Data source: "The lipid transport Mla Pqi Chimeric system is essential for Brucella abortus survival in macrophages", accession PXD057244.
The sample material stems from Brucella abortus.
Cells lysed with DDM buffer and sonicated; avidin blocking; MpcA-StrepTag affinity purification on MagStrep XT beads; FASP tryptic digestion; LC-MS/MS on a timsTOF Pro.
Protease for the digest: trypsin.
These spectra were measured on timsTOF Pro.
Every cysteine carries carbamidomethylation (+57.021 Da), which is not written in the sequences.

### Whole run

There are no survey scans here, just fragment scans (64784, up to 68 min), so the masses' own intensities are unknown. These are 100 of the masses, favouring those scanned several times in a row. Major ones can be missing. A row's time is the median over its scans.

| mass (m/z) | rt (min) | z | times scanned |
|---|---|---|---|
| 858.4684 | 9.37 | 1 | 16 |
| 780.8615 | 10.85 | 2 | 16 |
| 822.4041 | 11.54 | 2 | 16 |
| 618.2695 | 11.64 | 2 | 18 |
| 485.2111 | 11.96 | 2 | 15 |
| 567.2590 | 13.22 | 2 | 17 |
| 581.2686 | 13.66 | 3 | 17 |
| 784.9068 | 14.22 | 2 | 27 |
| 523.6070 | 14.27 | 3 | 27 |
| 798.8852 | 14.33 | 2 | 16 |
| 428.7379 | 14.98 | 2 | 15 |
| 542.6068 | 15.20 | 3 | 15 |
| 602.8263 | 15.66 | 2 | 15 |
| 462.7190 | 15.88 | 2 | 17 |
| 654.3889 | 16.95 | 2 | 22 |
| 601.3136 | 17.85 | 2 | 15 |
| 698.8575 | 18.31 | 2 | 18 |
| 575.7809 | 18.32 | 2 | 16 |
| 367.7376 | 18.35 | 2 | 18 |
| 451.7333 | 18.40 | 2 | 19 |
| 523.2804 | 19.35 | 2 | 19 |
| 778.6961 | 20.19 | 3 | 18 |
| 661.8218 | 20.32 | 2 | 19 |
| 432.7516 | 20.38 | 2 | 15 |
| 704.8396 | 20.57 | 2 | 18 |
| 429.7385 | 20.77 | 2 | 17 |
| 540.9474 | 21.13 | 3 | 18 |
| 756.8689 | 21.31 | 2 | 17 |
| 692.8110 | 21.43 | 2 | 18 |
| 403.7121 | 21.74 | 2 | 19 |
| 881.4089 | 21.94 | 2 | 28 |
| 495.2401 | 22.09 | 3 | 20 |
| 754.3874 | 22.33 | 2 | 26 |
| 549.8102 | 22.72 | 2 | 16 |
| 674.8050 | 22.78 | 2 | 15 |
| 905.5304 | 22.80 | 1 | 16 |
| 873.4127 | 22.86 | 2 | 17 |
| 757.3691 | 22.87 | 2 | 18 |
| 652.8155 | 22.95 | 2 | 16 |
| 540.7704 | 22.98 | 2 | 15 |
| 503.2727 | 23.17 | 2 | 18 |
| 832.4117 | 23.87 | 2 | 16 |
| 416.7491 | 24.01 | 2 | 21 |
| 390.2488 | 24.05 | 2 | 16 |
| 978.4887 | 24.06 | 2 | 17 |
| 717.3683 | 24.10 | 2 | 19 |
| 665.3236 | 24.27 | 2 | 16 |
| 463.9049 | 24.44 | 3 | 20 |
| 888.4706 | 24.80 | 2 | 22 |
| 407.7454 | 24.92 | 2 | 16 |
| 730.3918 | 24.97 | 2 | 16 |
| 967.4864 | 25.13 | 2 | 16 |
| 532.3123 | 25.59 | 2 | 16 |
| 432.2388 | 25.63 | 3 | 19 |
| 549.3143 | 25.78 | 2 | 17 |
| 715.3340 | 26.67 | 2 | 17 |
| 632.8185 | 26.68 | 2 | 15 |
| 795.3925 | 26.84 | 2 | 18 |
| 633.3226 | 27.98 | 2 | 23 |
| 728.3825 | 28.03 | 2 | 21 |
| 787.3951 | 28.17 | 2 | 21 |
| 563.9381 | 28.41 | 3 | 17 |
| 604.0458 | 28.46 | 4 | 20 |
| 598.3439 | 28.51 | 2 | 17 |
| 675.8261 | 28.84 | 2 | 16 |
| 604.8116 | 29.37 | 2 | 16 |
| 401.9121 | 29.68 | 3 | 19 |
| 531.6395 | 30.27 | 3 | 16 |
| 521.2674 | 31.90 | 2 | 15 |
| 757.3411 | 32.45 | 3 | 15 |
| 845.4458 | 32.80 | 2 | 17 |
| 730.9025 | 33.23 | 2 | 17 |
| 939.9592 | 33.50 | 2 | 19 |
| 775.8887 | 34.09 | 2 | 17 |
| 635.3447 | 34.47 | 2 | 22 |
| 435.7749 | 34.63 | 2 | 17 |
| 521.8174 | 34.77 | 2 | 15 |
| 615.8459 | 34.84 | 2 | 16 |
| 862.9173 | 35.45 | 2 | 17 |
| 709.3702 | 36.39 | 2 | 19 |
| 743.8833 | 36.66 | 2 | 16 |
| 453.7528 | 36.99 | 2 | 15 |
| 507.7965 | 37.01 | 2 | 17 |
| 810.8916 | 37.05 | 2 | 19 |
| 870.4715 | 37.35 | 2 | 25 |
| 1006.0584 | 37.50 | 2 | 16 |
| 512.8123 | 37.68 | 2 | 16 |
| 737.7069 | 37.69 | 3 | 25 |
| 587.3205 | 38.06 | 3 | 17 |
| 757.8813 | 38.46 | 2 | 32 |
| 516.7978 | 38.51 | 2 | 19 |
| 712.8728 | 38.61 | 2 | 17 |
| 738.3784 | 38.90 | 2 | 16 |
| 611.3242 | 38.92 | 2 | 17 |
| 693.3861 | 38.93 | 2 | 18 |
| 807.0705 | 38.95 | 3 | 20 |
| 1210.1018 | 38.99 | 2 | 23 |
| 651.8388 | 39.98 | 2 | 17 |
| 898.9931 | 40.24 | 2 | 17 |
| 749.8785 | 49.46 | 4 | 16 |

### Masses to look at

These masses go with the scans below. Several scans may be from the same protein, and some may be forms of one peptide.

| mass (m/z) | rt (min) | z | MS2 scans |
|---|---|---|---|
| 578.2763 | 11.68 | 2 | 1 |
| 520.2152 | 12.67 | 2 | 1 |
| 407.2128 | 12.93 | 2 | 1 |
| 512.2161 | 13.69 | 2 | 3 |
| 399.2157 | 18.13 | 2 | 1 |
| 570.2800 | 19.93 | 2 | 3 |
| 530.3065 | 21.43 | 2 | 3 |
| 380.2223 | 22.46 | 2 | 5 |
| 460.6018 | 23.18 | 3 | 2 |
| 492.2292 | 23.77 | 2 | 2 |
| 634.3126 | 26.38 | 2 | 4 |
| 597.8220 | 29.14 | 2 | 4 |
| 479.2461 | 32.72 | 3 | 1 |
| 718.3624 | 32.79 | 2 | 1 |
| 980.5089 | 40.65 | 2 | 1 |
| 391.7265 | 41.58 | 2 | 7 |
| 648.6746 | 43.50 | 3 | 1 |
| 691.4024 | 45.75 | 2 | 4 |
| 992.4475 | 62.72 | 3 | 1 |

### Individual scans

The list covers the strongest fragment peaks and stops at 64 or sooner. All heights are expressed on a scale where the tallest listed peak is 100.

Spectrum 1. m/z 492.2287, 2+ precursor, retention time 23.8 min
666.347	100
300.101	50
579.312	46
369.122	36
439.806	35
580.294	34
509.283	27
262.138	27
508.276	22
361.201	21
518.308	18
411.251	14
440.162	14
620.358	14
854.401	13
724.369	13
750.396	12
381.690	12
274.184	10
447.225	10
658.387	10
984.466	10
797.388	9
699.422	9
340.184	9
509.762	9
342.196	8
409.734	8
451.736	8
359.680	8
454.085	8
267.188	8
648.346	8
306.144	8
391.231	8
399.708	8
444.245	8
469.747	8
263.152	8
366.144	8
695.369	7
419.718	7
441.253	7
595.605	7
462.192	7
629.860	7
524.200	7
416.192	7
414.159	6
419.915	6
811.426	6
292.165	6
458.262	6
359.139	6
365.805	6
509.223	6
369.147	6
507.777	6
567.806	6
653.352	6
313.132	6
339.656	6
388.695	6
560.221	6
Peak labels: y2 +DK at 262.14, y4 +FV at 508.28, y5 +A at 579.31, y6 +S at 666.35, y7 +M at 797.39, y8 +G at 854.40, y6-H2O at 648.35, b3-H2O at 300.10, int. SAF at 306.14
Top candidate: EGMSAFVDK
Certainty: 0.99
Other possibilities: nothing close
Protein: enoyl-CoA hydratase (BruAb1_2157, Q57A82)

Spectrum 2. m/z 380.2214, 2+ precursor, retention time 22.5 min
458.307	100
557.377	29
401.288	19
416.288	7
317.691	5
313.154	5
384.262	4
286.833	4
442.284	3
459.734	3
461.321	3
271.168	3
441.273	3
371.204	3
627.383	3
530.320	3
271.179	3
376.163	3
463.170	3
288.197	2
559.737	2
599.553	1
Peak labels: y3 +LIR at 401.29, y4 +G at 458.31, y5 +V at 557.38, y2-NH3 at 271.18, y3-NH3 at 384.26, y6-NH3 at 627.38
Top candidate: DSVGLIR
Certainty: 0.99
Other possibilities: nothing close
Protein: enoyl-CoA hydratase (BruAb1_2157, Q57A82)

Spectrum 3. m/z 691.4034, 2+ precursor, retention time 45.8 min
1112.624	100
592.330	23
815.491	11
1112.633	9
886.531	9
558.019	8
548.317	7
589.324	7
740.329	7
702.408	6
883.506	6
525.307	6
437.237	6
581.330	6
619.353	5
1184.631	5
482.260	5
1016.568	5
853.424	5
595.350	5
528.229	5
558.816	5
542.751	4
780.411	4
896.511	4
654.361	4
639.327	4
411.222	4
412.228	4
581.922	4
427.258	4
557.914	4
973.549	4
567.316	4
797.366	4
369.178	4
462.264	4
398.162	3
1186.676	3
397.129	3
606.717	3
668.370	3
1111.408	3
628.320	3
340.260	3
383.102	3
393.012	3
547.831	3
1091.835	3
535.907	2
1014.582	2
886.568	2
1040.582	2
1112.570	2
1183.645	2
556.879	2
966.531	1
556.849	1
Peak labels: y5 at 589.32, y6 +L at 702.41, y7 +L at 815.49, y8 +A at 886.53, y10 +PE at 1112.62, y11 +A at 1183.65, y11^2 at 592.33, b6 at 567.32, int. APEA at 369.18, int. PEAL at 411.22, int. EALL at 427.26
Top candidate: VVAPEALLEEALK
Certainty: 0.99
Other possibilities: nothing close
Protein: enoyl-CoA hydratase (BruAb1_2157, Q57A82)

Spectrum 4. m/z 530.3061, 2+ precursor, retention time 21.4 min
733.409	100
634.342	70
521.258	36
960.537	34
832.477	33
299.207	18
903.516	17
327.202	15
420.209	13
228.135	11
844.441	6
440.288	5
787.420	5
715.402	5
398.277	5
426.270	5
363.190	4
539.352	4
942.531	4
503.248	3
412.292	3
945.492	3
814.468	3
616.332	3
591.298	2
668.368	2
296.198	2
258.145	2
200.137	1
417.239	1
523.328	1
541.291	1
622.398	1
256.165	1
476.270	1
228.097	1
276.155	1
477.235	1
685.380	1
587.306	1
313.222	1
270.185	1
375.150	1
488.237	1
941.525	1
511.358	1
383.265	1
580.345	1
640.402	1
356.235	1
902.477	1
Peak labels: y2 +EK at 276.16, y3 +S at 363.19, y4 +G at 420.21, y5 +T at 521.26, y6 +L at 634.34, y7 +V at 733.41, y8 +V at 832.48, y9 +A at 903.52, y10 +G at 960.54, b3 +VGA at 228.14, b4 +V at 327.20, b5 +V at 426.27, b6 +L at 539.35, b7 +T at 640.40, y2-H2O at 258.15, y5-H2O at 503.25, y6-H2O at 616.33, y7-H2O at 715.40, y8-H2O at 814.47, y10-H2O at 942.53, b7-H2O at 622.40, a3 at 200.14, a4 at 299.21, a5 at 398.28, a6 at 511.36, int. TGSE at 375.15, int. AVVL at 383.27
Top candidate: VGAVVLTGSEK
Certainty: 0.99
Other possibilities: nothing close
Protein: enoyl-CoA hydratase (BruAb1_2157, Q57A82)

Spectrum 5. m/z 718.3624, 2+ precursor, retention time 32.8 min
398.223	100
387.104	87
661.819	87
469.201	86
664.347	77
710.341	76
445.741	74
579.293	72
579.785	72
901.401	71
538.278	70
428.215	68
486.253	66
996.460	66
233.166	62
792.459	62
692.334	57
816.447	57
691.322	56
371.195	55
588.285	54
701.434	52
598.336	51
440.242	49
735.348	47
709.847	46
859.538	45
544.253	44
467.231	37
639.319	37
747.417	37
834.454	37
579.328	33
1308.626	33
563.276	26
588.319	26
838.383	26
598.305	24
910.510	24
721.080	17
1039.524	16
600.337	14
Peak labels: y6 at 691.32, y7 +F at 838.38, y10^2 +HSL at 588.29, y11^2 +F at 661.82, b3 +LFH at 398.22, b5 +SL at 598.34, b7 +FA at 816.45, y10-H2O^2 at 579.29, y10-NH3^2 at 579.79, b4-H2O at 467.23, a2 at 233.17, prec-NH3^2 at 709.85
Top candidate: LFHSLFATEDQK
Certainty: 0.98
Other possibilities: nothing close
Protein: enoyl-CoA hydratase (BruAb1_2157, Q57A82)

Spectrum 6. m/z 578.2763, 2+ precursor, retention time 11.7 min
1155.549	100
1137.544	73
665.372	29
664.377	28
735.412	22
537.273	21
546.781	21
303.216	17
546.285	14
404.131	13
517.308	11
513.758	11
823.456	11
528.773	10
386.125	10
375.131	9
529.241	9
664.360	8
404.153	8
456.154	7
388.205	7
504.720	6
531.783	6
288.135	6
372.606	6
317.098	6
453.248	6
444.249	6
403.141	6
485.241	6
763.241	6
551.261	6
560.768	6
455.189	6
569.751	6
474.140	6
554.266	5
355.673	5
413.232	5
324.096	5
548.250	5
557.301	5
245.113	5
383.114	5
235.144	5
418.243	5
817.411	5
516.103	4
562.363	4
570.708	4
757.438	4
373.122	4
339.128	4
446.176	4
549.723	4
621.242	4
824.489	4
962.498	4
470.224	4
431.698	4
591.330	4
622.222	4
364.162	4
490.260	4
Peak labels: y2 +KR at 303.22, y3 +D at 418.24, y4 +V at 517.31, y5 +F at 664.38, y6 +A at 735.41, y8^2 +M(+15.99)S at 485.24, y9^2 +G at 513.76, y8-CH4SO^2 at 453.25, b6-H2O at 621.24, prec at 1155.55
Top candidate: EGM(+15.99)SAFVDKR
Certainty: 0.99
Other possibilities: nothing close
Protein: enoyl-CoA hydratase (BruAb1_2157, Q57A82)

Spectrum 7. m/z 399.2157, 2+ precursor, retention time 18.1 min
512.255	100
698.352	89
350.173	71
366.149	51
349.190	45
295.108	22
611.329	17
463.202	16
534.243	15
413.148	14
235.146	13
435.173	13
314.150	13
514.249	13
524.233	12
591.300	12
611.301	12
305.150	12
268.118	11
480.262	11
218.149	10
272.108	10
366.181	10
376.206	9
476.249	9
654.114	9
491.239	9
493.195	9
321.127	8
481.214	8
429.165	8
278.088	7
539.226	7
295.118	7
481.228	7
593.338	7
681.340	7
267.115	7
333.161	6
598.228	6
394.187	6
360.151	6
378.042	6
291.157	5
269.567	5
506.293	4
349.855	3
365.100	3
Peak labels: y2 +AK at 218.15, y3 +M at 349.19, y4 +Y at 512.26, y5 +V at 611.33, y6 +S at 698.35, y6-NH3 at 681.34, int. SVY at 350.17, int. YMA at 366.15, int. SVYM at 481.21
Top candidate: VSVYMAK
Certainty: 0.99
Other possibilities: nothing close
Protein: enoyl-CoA hydratase (BruAb1_2157, Q57A82)

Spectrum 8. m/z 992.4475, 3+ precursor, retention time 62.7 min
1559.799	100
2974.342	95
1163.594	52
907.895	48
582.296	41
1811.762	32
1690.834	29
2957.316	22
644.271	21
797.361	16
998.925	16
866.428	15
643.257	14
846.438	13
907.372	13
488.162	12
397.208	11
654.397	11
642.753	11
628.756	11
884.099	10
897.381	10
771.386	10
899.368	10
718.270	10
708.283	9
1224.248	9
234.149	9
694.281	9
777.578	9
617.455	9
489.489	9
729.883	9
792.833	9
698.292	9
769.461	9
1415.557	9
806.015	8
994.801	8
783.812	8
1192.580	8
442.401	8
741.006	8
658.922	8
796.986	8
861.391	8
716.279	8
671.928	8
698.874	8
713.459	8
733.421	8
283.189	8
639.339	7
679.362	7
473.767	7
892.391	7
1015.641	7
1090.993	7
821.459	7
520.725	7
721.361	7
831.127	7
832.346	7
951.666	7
Peak labels: no ion series assigned
Top candidate: not identified
Some peaks fit a peptide that may have been co-isolated: SHCIAEVENDEMPADLPSLAADFVESK/3 at m/z 992.12, with b6 at 698.29, b7 at 797.36, y8 at 866.43, y11 at 1163.59, b12 at 1415.56, y15 at 1559.80, y16 at 1690.83, b16 at 1811.76

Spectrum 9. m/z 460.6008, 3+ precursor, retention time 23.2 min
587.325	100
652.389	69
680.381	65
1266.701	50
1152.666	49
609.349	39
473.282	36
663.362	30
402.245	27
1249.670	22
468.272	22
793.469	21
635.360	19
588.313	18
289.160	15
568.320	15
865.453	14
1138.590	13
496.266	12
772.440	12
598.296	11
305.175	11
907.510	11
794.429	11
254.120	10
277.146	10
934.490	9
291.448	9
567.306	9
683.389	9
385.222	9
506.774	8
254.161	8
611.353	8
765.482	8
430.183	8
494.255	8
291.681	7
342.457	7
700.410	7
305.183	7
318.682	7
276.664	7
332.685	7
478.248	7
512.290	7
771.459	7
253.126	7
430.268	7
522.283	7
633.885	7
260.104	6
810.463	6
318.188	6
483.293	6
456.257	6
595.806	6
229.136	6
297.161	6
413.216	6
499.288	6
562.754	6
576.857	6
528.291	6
Peak labels: y2 +NR at 289.16, y3 +L at 402.25, y4 +A at 473.28, y5 +N at 587.33, y6 +L at 700.41, y10 at 1152.67, y11 +N at 1266.70, b5 at 609.35, b5^2 at 305.18, b6 +A at 680.38, b7 +L at 793.47, b8 +N at 907.51, y3-NH3 at 385.22, y4-NH3 at 456.26, y6-NH3 at 683.39, y10-NH3^2 at 568.32, y11-NH3 at 1249.67, b6-NH3 at 663.36, a6 at 652.39, int. RP at 254.16, int. NALN at 413.22
Top candidate: LNRPQALNALNR
Certainty: 0.99
Other possibilities: nothing close
Protein: enoyl-CoA hydratase (BruAb1_2157, Q57A82)

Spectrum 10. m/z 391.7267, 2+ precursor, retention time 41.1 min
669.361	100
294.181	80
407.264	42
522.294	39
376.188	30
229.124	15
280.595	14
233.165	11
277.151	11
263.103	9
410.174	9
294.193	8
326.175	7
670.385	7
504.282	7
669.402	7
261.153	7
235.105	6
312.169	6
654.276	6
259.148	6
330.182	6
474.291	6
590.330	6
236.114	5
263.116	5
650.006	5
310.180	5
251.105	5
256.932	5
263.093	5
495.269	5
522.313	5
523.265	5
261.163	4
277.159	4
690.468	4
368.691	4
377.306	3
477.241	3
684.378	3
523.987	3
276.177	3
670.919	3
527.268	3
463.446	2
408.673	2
Peak labels: no ion series assigned
Top candidate: none found

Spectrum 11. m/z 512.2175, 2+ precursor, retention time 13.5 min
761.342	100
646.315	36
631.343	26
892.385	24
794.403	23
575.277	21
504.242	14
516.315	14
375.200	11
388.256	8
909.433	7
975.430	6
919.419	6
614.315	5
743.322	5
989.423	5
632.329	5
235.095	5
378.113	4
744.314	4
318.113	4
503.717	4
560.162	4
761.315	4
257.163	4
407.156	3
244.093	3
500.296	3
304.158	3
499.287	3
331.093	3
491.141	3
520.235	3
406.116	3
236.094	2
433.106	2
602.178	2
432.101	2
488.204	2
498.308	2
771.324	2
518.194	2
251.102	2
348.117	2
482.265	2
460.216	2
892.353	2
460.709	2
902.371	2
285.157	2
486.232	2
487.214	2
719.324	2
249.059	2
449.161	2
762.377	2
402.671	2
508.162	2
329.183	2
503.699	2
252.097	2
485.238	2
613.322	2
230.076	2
Peak labels: y2 +ER at 304.16, y3 +A at 375.20, y4 +E at 504.24, y5 +A at 575.28, y6 +A at 646.32, y7 +D at 761.34, y8 +M at 892.39, b3 +MMD at 378.11, b4 +A at 449.16, y4-H2O at 486.23, y4-NH3 at 487.21, y7-H2O at 743.32, y7-NH3 at 744.31, a2 at 235.10, prec-NH3^2 at 503.70, int. MDA at 318.11
Top candidate: MMDAAEAER
Certainty: 0.99
Other possibilities: nothing close
Protein: enoyl-CoA hydratase (BruAb1_2157, Q57A82)

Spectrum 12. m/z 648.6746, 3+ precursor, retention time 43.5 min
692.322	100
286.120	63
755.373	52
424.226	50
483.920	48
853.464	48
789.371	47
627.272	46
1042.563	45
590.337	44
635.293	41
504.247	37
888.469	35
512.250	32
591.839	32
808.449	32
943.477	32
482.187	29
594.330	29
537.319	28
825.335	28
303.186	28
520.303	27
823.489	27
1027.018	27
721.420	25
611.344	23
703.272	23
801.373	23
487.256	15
Peak labels: y5 at 504.25, y6 +M at 635.29, y7 +G at 692.32, y8 +P at 789.37, b9 at 943.48, b10 +V at 1042.56, b7-H2O at 755.37, int. PGM at 286.12, int. PEITLG at 611.34
Top candidate: FGQPEITLGVIPGMGGSQR
Certainty: 0.90
Other possibilities: nothing close
Protein: enoyl-CoA hydratase (BruAb1_2157, Q57A82)

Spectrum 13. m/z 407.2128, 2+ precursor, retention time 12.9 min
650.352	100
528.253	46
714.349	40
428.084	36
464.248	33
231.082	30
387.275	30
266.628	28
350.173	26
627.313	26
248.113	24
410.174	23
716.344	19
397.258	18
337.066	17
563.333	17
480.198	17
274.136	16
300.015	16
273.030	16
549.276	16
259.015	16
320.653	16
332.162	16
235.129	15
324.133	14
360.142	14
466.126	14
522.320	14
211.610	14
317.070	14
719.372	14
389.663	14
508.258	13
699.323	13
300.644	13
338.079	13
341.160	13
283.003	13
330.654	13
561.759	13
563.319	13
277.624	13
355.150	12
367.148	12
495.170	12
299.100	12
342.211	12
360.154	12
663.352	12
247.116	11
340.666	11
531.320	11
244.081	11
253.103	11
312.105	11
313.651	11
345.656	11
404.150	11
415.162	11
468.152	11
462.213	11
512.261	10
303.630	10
Relative to scan 7, the neutral mass is about 15.99 Da heavier. Shifted by that mass: scan 7's y4 to 528.25, y5 to 627.31, y6 to 714.35.
Peak labels: y4 at 528.25, y5 +V at 627.31, y6 +S at 714.35, y4-CH4SO at 464.25, y5-CH4SO at 563.32, y6-CH4SO at 650.35
Top candidate: VSVYM(+15.99)AK
Certainty: 0.90
Other possibilities: nothing close
Protein: enoyl-CoA hydratase (BruAb1_2157, Q57A82)

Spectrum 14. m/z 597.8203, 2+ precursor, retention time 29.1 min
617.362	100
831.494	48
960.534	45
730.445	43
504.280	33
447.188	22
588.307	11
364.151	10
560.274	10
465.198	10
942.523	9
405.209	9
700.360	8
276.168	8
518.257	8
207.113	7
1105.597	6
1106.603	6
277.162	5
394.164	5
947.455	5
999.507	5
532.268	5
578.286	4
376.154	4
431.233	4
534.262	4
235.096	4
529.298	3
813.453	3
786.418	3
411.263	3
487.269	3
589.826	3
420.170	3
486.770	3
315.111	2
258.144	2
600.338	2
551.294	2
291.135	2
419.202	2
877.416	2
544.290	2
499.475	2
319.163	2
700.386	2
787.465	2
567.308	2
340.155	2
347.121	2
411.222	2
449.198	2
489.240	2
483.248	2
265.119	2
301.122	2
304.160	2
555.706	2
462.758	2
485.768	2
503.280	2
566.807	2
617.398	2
Peak labels: y2 +TR at 276.17, y3 +E at 405.21, y4 +V at 504.28, y5 +I at 617.36, y6 +I at 730.45, y7 +T at 831.49, y8 +E at 960.53, b3 +AYE at 364.15, b4 +T at 465.20, b5 +I at 578.29, y5-NH3 at 600.34, y8-H2O at 942.52, y9-H2O at 1105.60, b4-H2O at 447.19, b5-H2O at 560.27, a2 at 207.11, int. YET-H2O at 376.15, int. YET at 394.16, y9-H2O 13C at 1106.60
Top candidate: AYETIIVETR
Certainty: 0.99
Other possibilities: nothing close
Protein: enoyl-CoA hydratase (BruAb1_2157, Q57A82)

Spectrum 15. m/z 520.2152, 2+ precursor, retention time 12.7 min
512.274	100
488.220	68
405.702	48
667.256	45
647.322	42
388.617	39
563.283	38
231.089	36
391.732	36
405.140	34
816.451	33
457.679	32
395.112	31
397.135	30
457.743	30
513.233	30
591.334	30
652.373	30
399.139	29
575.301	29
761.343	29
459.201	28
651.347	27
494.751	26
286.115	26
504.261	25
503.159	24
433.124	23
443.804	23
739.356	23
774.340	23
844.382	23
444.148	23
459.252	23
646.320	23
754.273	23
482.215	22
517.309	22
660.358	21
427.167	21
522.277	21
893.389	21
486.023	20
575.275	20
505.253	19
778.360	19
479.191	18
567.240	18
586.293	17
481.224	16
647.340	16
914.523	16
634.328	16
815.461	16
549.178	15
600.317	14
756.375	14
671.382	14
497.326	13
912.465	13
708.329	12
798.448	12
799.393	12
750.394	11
Peak labels: y5 at 575.28, y6 +A at 646.32, y7 +D at 761.34, y8-CH4SO at 844.38
Top candidate: MM(+15.99)DAAEAER
Certainty: 0.45
Other possibilities: M(+15.99)MDAAEAER 0.45
The peaks do not settle the modification site.
Protein: enoyl-CoA hydratase (BruAb1_2157, Q57A82)

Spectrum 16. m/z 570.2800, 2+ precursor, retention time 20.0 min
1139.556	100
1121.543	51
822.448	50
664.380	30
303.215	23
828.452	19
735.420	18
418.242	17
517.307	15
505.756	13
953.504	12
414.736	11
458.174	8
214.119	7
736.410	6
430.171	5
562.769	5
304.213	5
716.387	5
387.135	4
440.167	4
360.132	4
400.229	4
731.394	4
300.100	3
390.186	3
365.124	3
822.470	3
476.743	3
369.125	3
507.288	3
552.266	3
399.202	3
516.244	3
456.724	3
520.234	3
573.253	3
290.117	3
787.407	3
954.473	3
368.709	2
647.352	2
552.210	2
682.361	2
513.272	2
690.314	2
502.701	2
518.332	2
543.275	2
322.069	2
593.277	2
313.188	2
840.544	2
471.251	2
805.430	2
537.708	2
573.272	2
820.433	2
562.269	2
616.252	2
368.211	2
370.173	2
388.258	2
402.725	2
Compared with scan 6, the neutral mass is about 15.99 Da lighter. Recurring here: that scan's y2, y3, y4, y5 and y6. Moved by the same mass, divided by the ion's charge: scan 6's y9^2 to 505.76.
Peak labels: y2 +KR at 303.22, y3 +D at 418.24, y4 +V at 517.31, y5 +F at 664.38, y6 +A at 735.42, y6^2 at 368.21, y7 +S at 822.45, y8 +M at 953.50, y9^2 +G at 505.76, y3-H2O at 400.23, y5-NH3 at 647.35, y7-NH3 at 805.43, y7-H2O^2 at 402.73, b3-H2O at 300.10, b4-H2O at 387.14, b5-H2O at 458.17, a3 at 290.12, prec at 1139.56
Top candidate: EGMSAFVDKR
Certainty: 0.99
Other possibilities: nothing close
Protein: enoyl-CoA hydratase (BruAb1_2157, Q57A82)

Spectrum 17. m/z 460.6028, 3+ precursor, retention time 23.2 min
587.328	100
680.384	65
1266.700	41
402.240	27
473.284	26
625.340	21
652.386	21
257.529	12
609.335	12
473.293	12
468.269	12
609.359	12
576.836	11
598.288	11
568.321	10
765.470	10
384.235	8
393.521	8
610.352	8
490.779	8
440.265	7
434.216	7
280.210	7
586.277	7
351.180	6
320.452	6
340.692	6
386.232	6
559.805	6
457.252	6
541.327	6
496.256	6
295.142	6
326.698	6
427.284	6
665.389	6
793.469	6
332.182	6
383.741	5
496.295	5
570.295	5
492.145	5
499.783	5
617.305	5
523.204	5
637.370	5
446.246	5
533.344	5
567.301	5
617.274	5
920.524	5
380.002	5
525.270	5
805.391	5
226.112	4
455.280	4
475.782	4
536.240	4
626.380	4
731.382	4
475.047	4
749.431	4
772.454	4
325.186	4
The same precursor as scan 9 and at about the same time. Recurring here: that scan's b5, b6, b7, y3, y4, y5 and y11.
Peak labels: y3 +LNR at 402.24, y4 +A at 473.28, y5 +N at 587.33, y7^2 +AL at 386.23, y10^2 +RPQ at 576.84, y11 +N at 1266.70, b3 +LNR at 384.24, b5 +PQ at 609.34, b6 +A at 680.38, b6^2 at 340.69, b7 +L at 793.47, y5-NH3 at 570.30, y10-NH3^2 at 568.32, y11-NH3^2 at 625.34, b6-NH3^2 at 332.18, a6 at 652.39, a7 at 765.47
Top candidate: LNRPQALNALNR
Certainty: 0.99
Other possibilities: nothing close
Protein: enoyl-CoA hydratase (BruAb1_2157, Q57A82)

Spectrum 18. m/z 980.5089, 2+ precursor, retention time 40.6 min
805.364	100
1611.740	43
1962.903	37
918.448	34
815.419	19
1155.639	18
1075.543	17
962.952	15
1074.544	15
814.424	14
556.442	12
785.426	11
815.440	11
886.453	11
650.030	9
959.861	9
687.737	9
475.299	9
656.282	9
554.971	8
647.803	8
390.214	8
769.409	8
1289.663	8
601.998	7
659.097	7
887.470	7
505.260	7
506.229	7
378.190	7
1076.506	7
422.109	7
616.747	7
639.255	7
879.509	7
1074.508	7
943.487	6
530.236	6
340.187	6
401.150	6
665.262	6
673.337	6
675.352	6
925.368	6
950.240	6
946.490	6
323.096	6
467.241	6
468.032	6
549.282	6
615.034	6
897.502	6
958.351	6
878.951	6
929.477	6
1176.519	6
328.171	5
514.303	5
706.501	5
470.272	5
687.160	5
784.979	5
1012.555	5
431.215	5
Peak labels: y3 +SQR at 390.21, y8 at 805.36, y9 +I at 918.45, y11 +GV at 1074.54, y16^2 at 814.42, b8 at 886.45, b9 +G at 943.49, b11 +VI at 1155.64, int. PEI at 340.19, y11 13C at 1075.54
Top candidate: FGQPEITLGVIPGM(+15.99)GGSQR
Certainty: 0.90
Other possibilities: nothing close
Protein: enoyl-CoA hydratase (BruAb1_2157, Q57A82)

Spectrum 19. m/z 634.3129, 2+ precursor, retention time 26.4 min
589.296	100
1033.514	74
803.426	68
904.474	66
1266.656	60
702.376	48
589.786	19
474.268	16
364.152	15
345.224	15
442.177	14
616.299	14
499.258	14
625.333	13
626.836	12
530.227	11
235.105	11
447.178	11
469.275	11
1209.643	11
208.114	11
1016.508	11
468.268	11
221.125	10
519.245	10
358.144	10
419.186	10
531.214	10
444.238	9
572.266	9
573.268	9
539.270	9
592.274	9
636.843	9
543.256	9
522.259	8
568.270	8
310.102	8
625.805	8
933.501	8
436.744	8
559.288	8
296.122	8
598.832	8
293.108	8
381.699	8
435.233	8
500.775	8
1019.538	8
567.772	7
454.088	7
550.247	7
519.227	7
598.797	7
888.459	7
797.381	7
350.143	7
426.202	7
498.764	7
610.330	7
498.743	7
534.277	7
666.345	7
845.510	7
Peak labels: y3 +GLR at 345.22, y4 +E at 474.27, y5 +D at 589.30, y6 +L at 702.38, y7 +T at 803.43, y8 +T at 904.47, y9 +E at 1033.51, y10^2 +Y at 598.80, b2 +AY at 235.11, b3 +E at 364.15, y5-NH3 at 572.27, y9-NH3 at 1016.51, y10-H2O^2 at 589.79, prec-NH3^2 at 625.81
Top candidate: AYETTLDEGLR
Certainty: 0.99
Other possibilities: nothing close
Protein: enoyl-CoA hydratase (BruAb1_2157, Q57A82)

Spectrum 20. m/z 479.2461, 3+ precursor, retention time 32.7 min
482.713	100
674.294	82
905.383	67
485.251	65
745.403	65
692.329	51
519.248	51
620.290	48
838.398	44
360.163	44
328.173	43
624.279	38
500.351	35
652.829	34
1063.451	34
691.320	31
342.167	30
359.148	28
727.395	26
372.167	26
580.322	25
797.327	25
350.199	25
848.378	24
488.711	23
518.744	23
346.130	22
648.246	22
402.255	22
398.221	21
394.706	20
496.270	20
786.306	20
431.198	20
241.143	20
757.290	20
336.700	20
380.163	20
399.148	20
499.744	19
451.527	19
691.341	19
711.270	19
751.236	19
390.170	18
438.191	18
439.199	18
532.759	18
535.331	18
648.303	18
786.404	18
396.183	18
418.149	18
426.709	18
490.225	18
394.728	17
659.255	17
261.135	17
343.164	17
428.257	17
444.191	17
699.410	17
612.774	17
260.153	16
The same neutral mass as scan 5, at another charge and at about the same time. Shared peaks include scan 5's b3, y6 and y7.
Peak labels: y4 at 519.25, y5 +T at 620.29, y6 +A at 691.32, y7 +F at 838.40, b3 +LFH at 398.22, b4 +S at 485.25, b6 +LF at 745.40, y6-NH3 at 674.29, b5-H2O at 580.32, b6-H2O at 727.40, int. FHS at 372.17
Top candidate: LFHSLFATEDQK
Certainty: 0.99
Other possibilities: nothing close
Protein: enoyl-CoA hydratase (BruAb1_2157, Q57A82)

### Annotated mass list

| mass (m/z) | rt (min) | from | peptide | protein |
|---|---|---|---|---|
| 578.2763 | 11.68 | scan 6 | EGM(+15.99)SAFVDKR | enoyl-CoA hydratase (Q57A82) |
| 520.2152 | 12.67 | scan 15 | MM(+15.99)DAAEAER (site uncertain) | enoyl-CoA hydratase (Q57A82) |
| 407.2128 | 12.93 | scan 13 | VSVYM(+15.99)AK | enoyl-CoA hydratase (Q57A82) |
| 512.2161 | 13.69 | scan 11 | MMDAAEAER | enoyl-CoA hydratase (Q57A82) |
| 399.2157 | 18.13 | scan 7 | VSVYMAK | enoyl-CoA hydratase (Q57A82) |
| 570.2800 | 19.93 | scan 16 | EGMSAFVDKR | enoyl-CoA hydratase (Q57A82) |
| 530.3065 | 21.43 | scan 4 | VGAVVLTGSEK | enoyl-CoA hydratase (Q57A82) |
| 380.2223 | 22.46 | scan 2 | DSVGLIR | enoyl-CoA hydratase (Q57A82) |
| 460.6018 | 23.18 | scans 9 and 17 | LNRPQALNALNR | enoyl-CoA hydratase (Q57A82) |
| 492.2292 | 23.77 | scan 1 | EGMSAFVDK | enoyl-CoA hydratase (Q57A82) |
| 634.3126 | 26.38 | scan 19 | AYETTLDEGLR | enoyl-CoA hydratase (Q57A82) |
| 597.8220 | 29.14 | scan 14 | AYETIIVETR | enoyl-CoA hydratase (Q57A82) |
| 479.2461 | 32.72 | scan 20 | LFHSLFATEDQK | enoyl-CoA hydratase (Q57A82) |
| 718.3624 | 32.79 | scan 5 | LFHSLFATEDQK | enoyl-CoA hydratase (Q57A82) |
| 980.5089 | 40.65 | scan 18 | FGQPEITLGVIPGM(+15.99)GGSQR | enoyl-CoA hydratase (Q57A82) |
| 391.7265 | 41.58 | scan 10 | unknown | - |
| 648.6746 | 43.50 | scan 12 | FGQPEITLGVIPGMGGSQR | enoyl-CoA hydratase (Q57A82) |
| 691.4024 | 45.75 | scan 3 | VVAPEALLEEALK | enoyl-CoA hydratase (Q57A82) |
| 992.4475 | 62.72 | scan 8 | unknown | - |

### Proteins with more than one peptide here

- Scans 1, 2, 3, 4, 5, 6, 7, 9, 11, 12, 13, 14, 15, 16, 17, 18, 19 and 20: 12 peptides of enoyl-CoA hydratase (BruAb1_2157, Q57A82). These scans cover residues 2-30, 49-59, 127-145, 164-172, 179-191, 202-208, 214-224 and 229-250 of its 257 residues.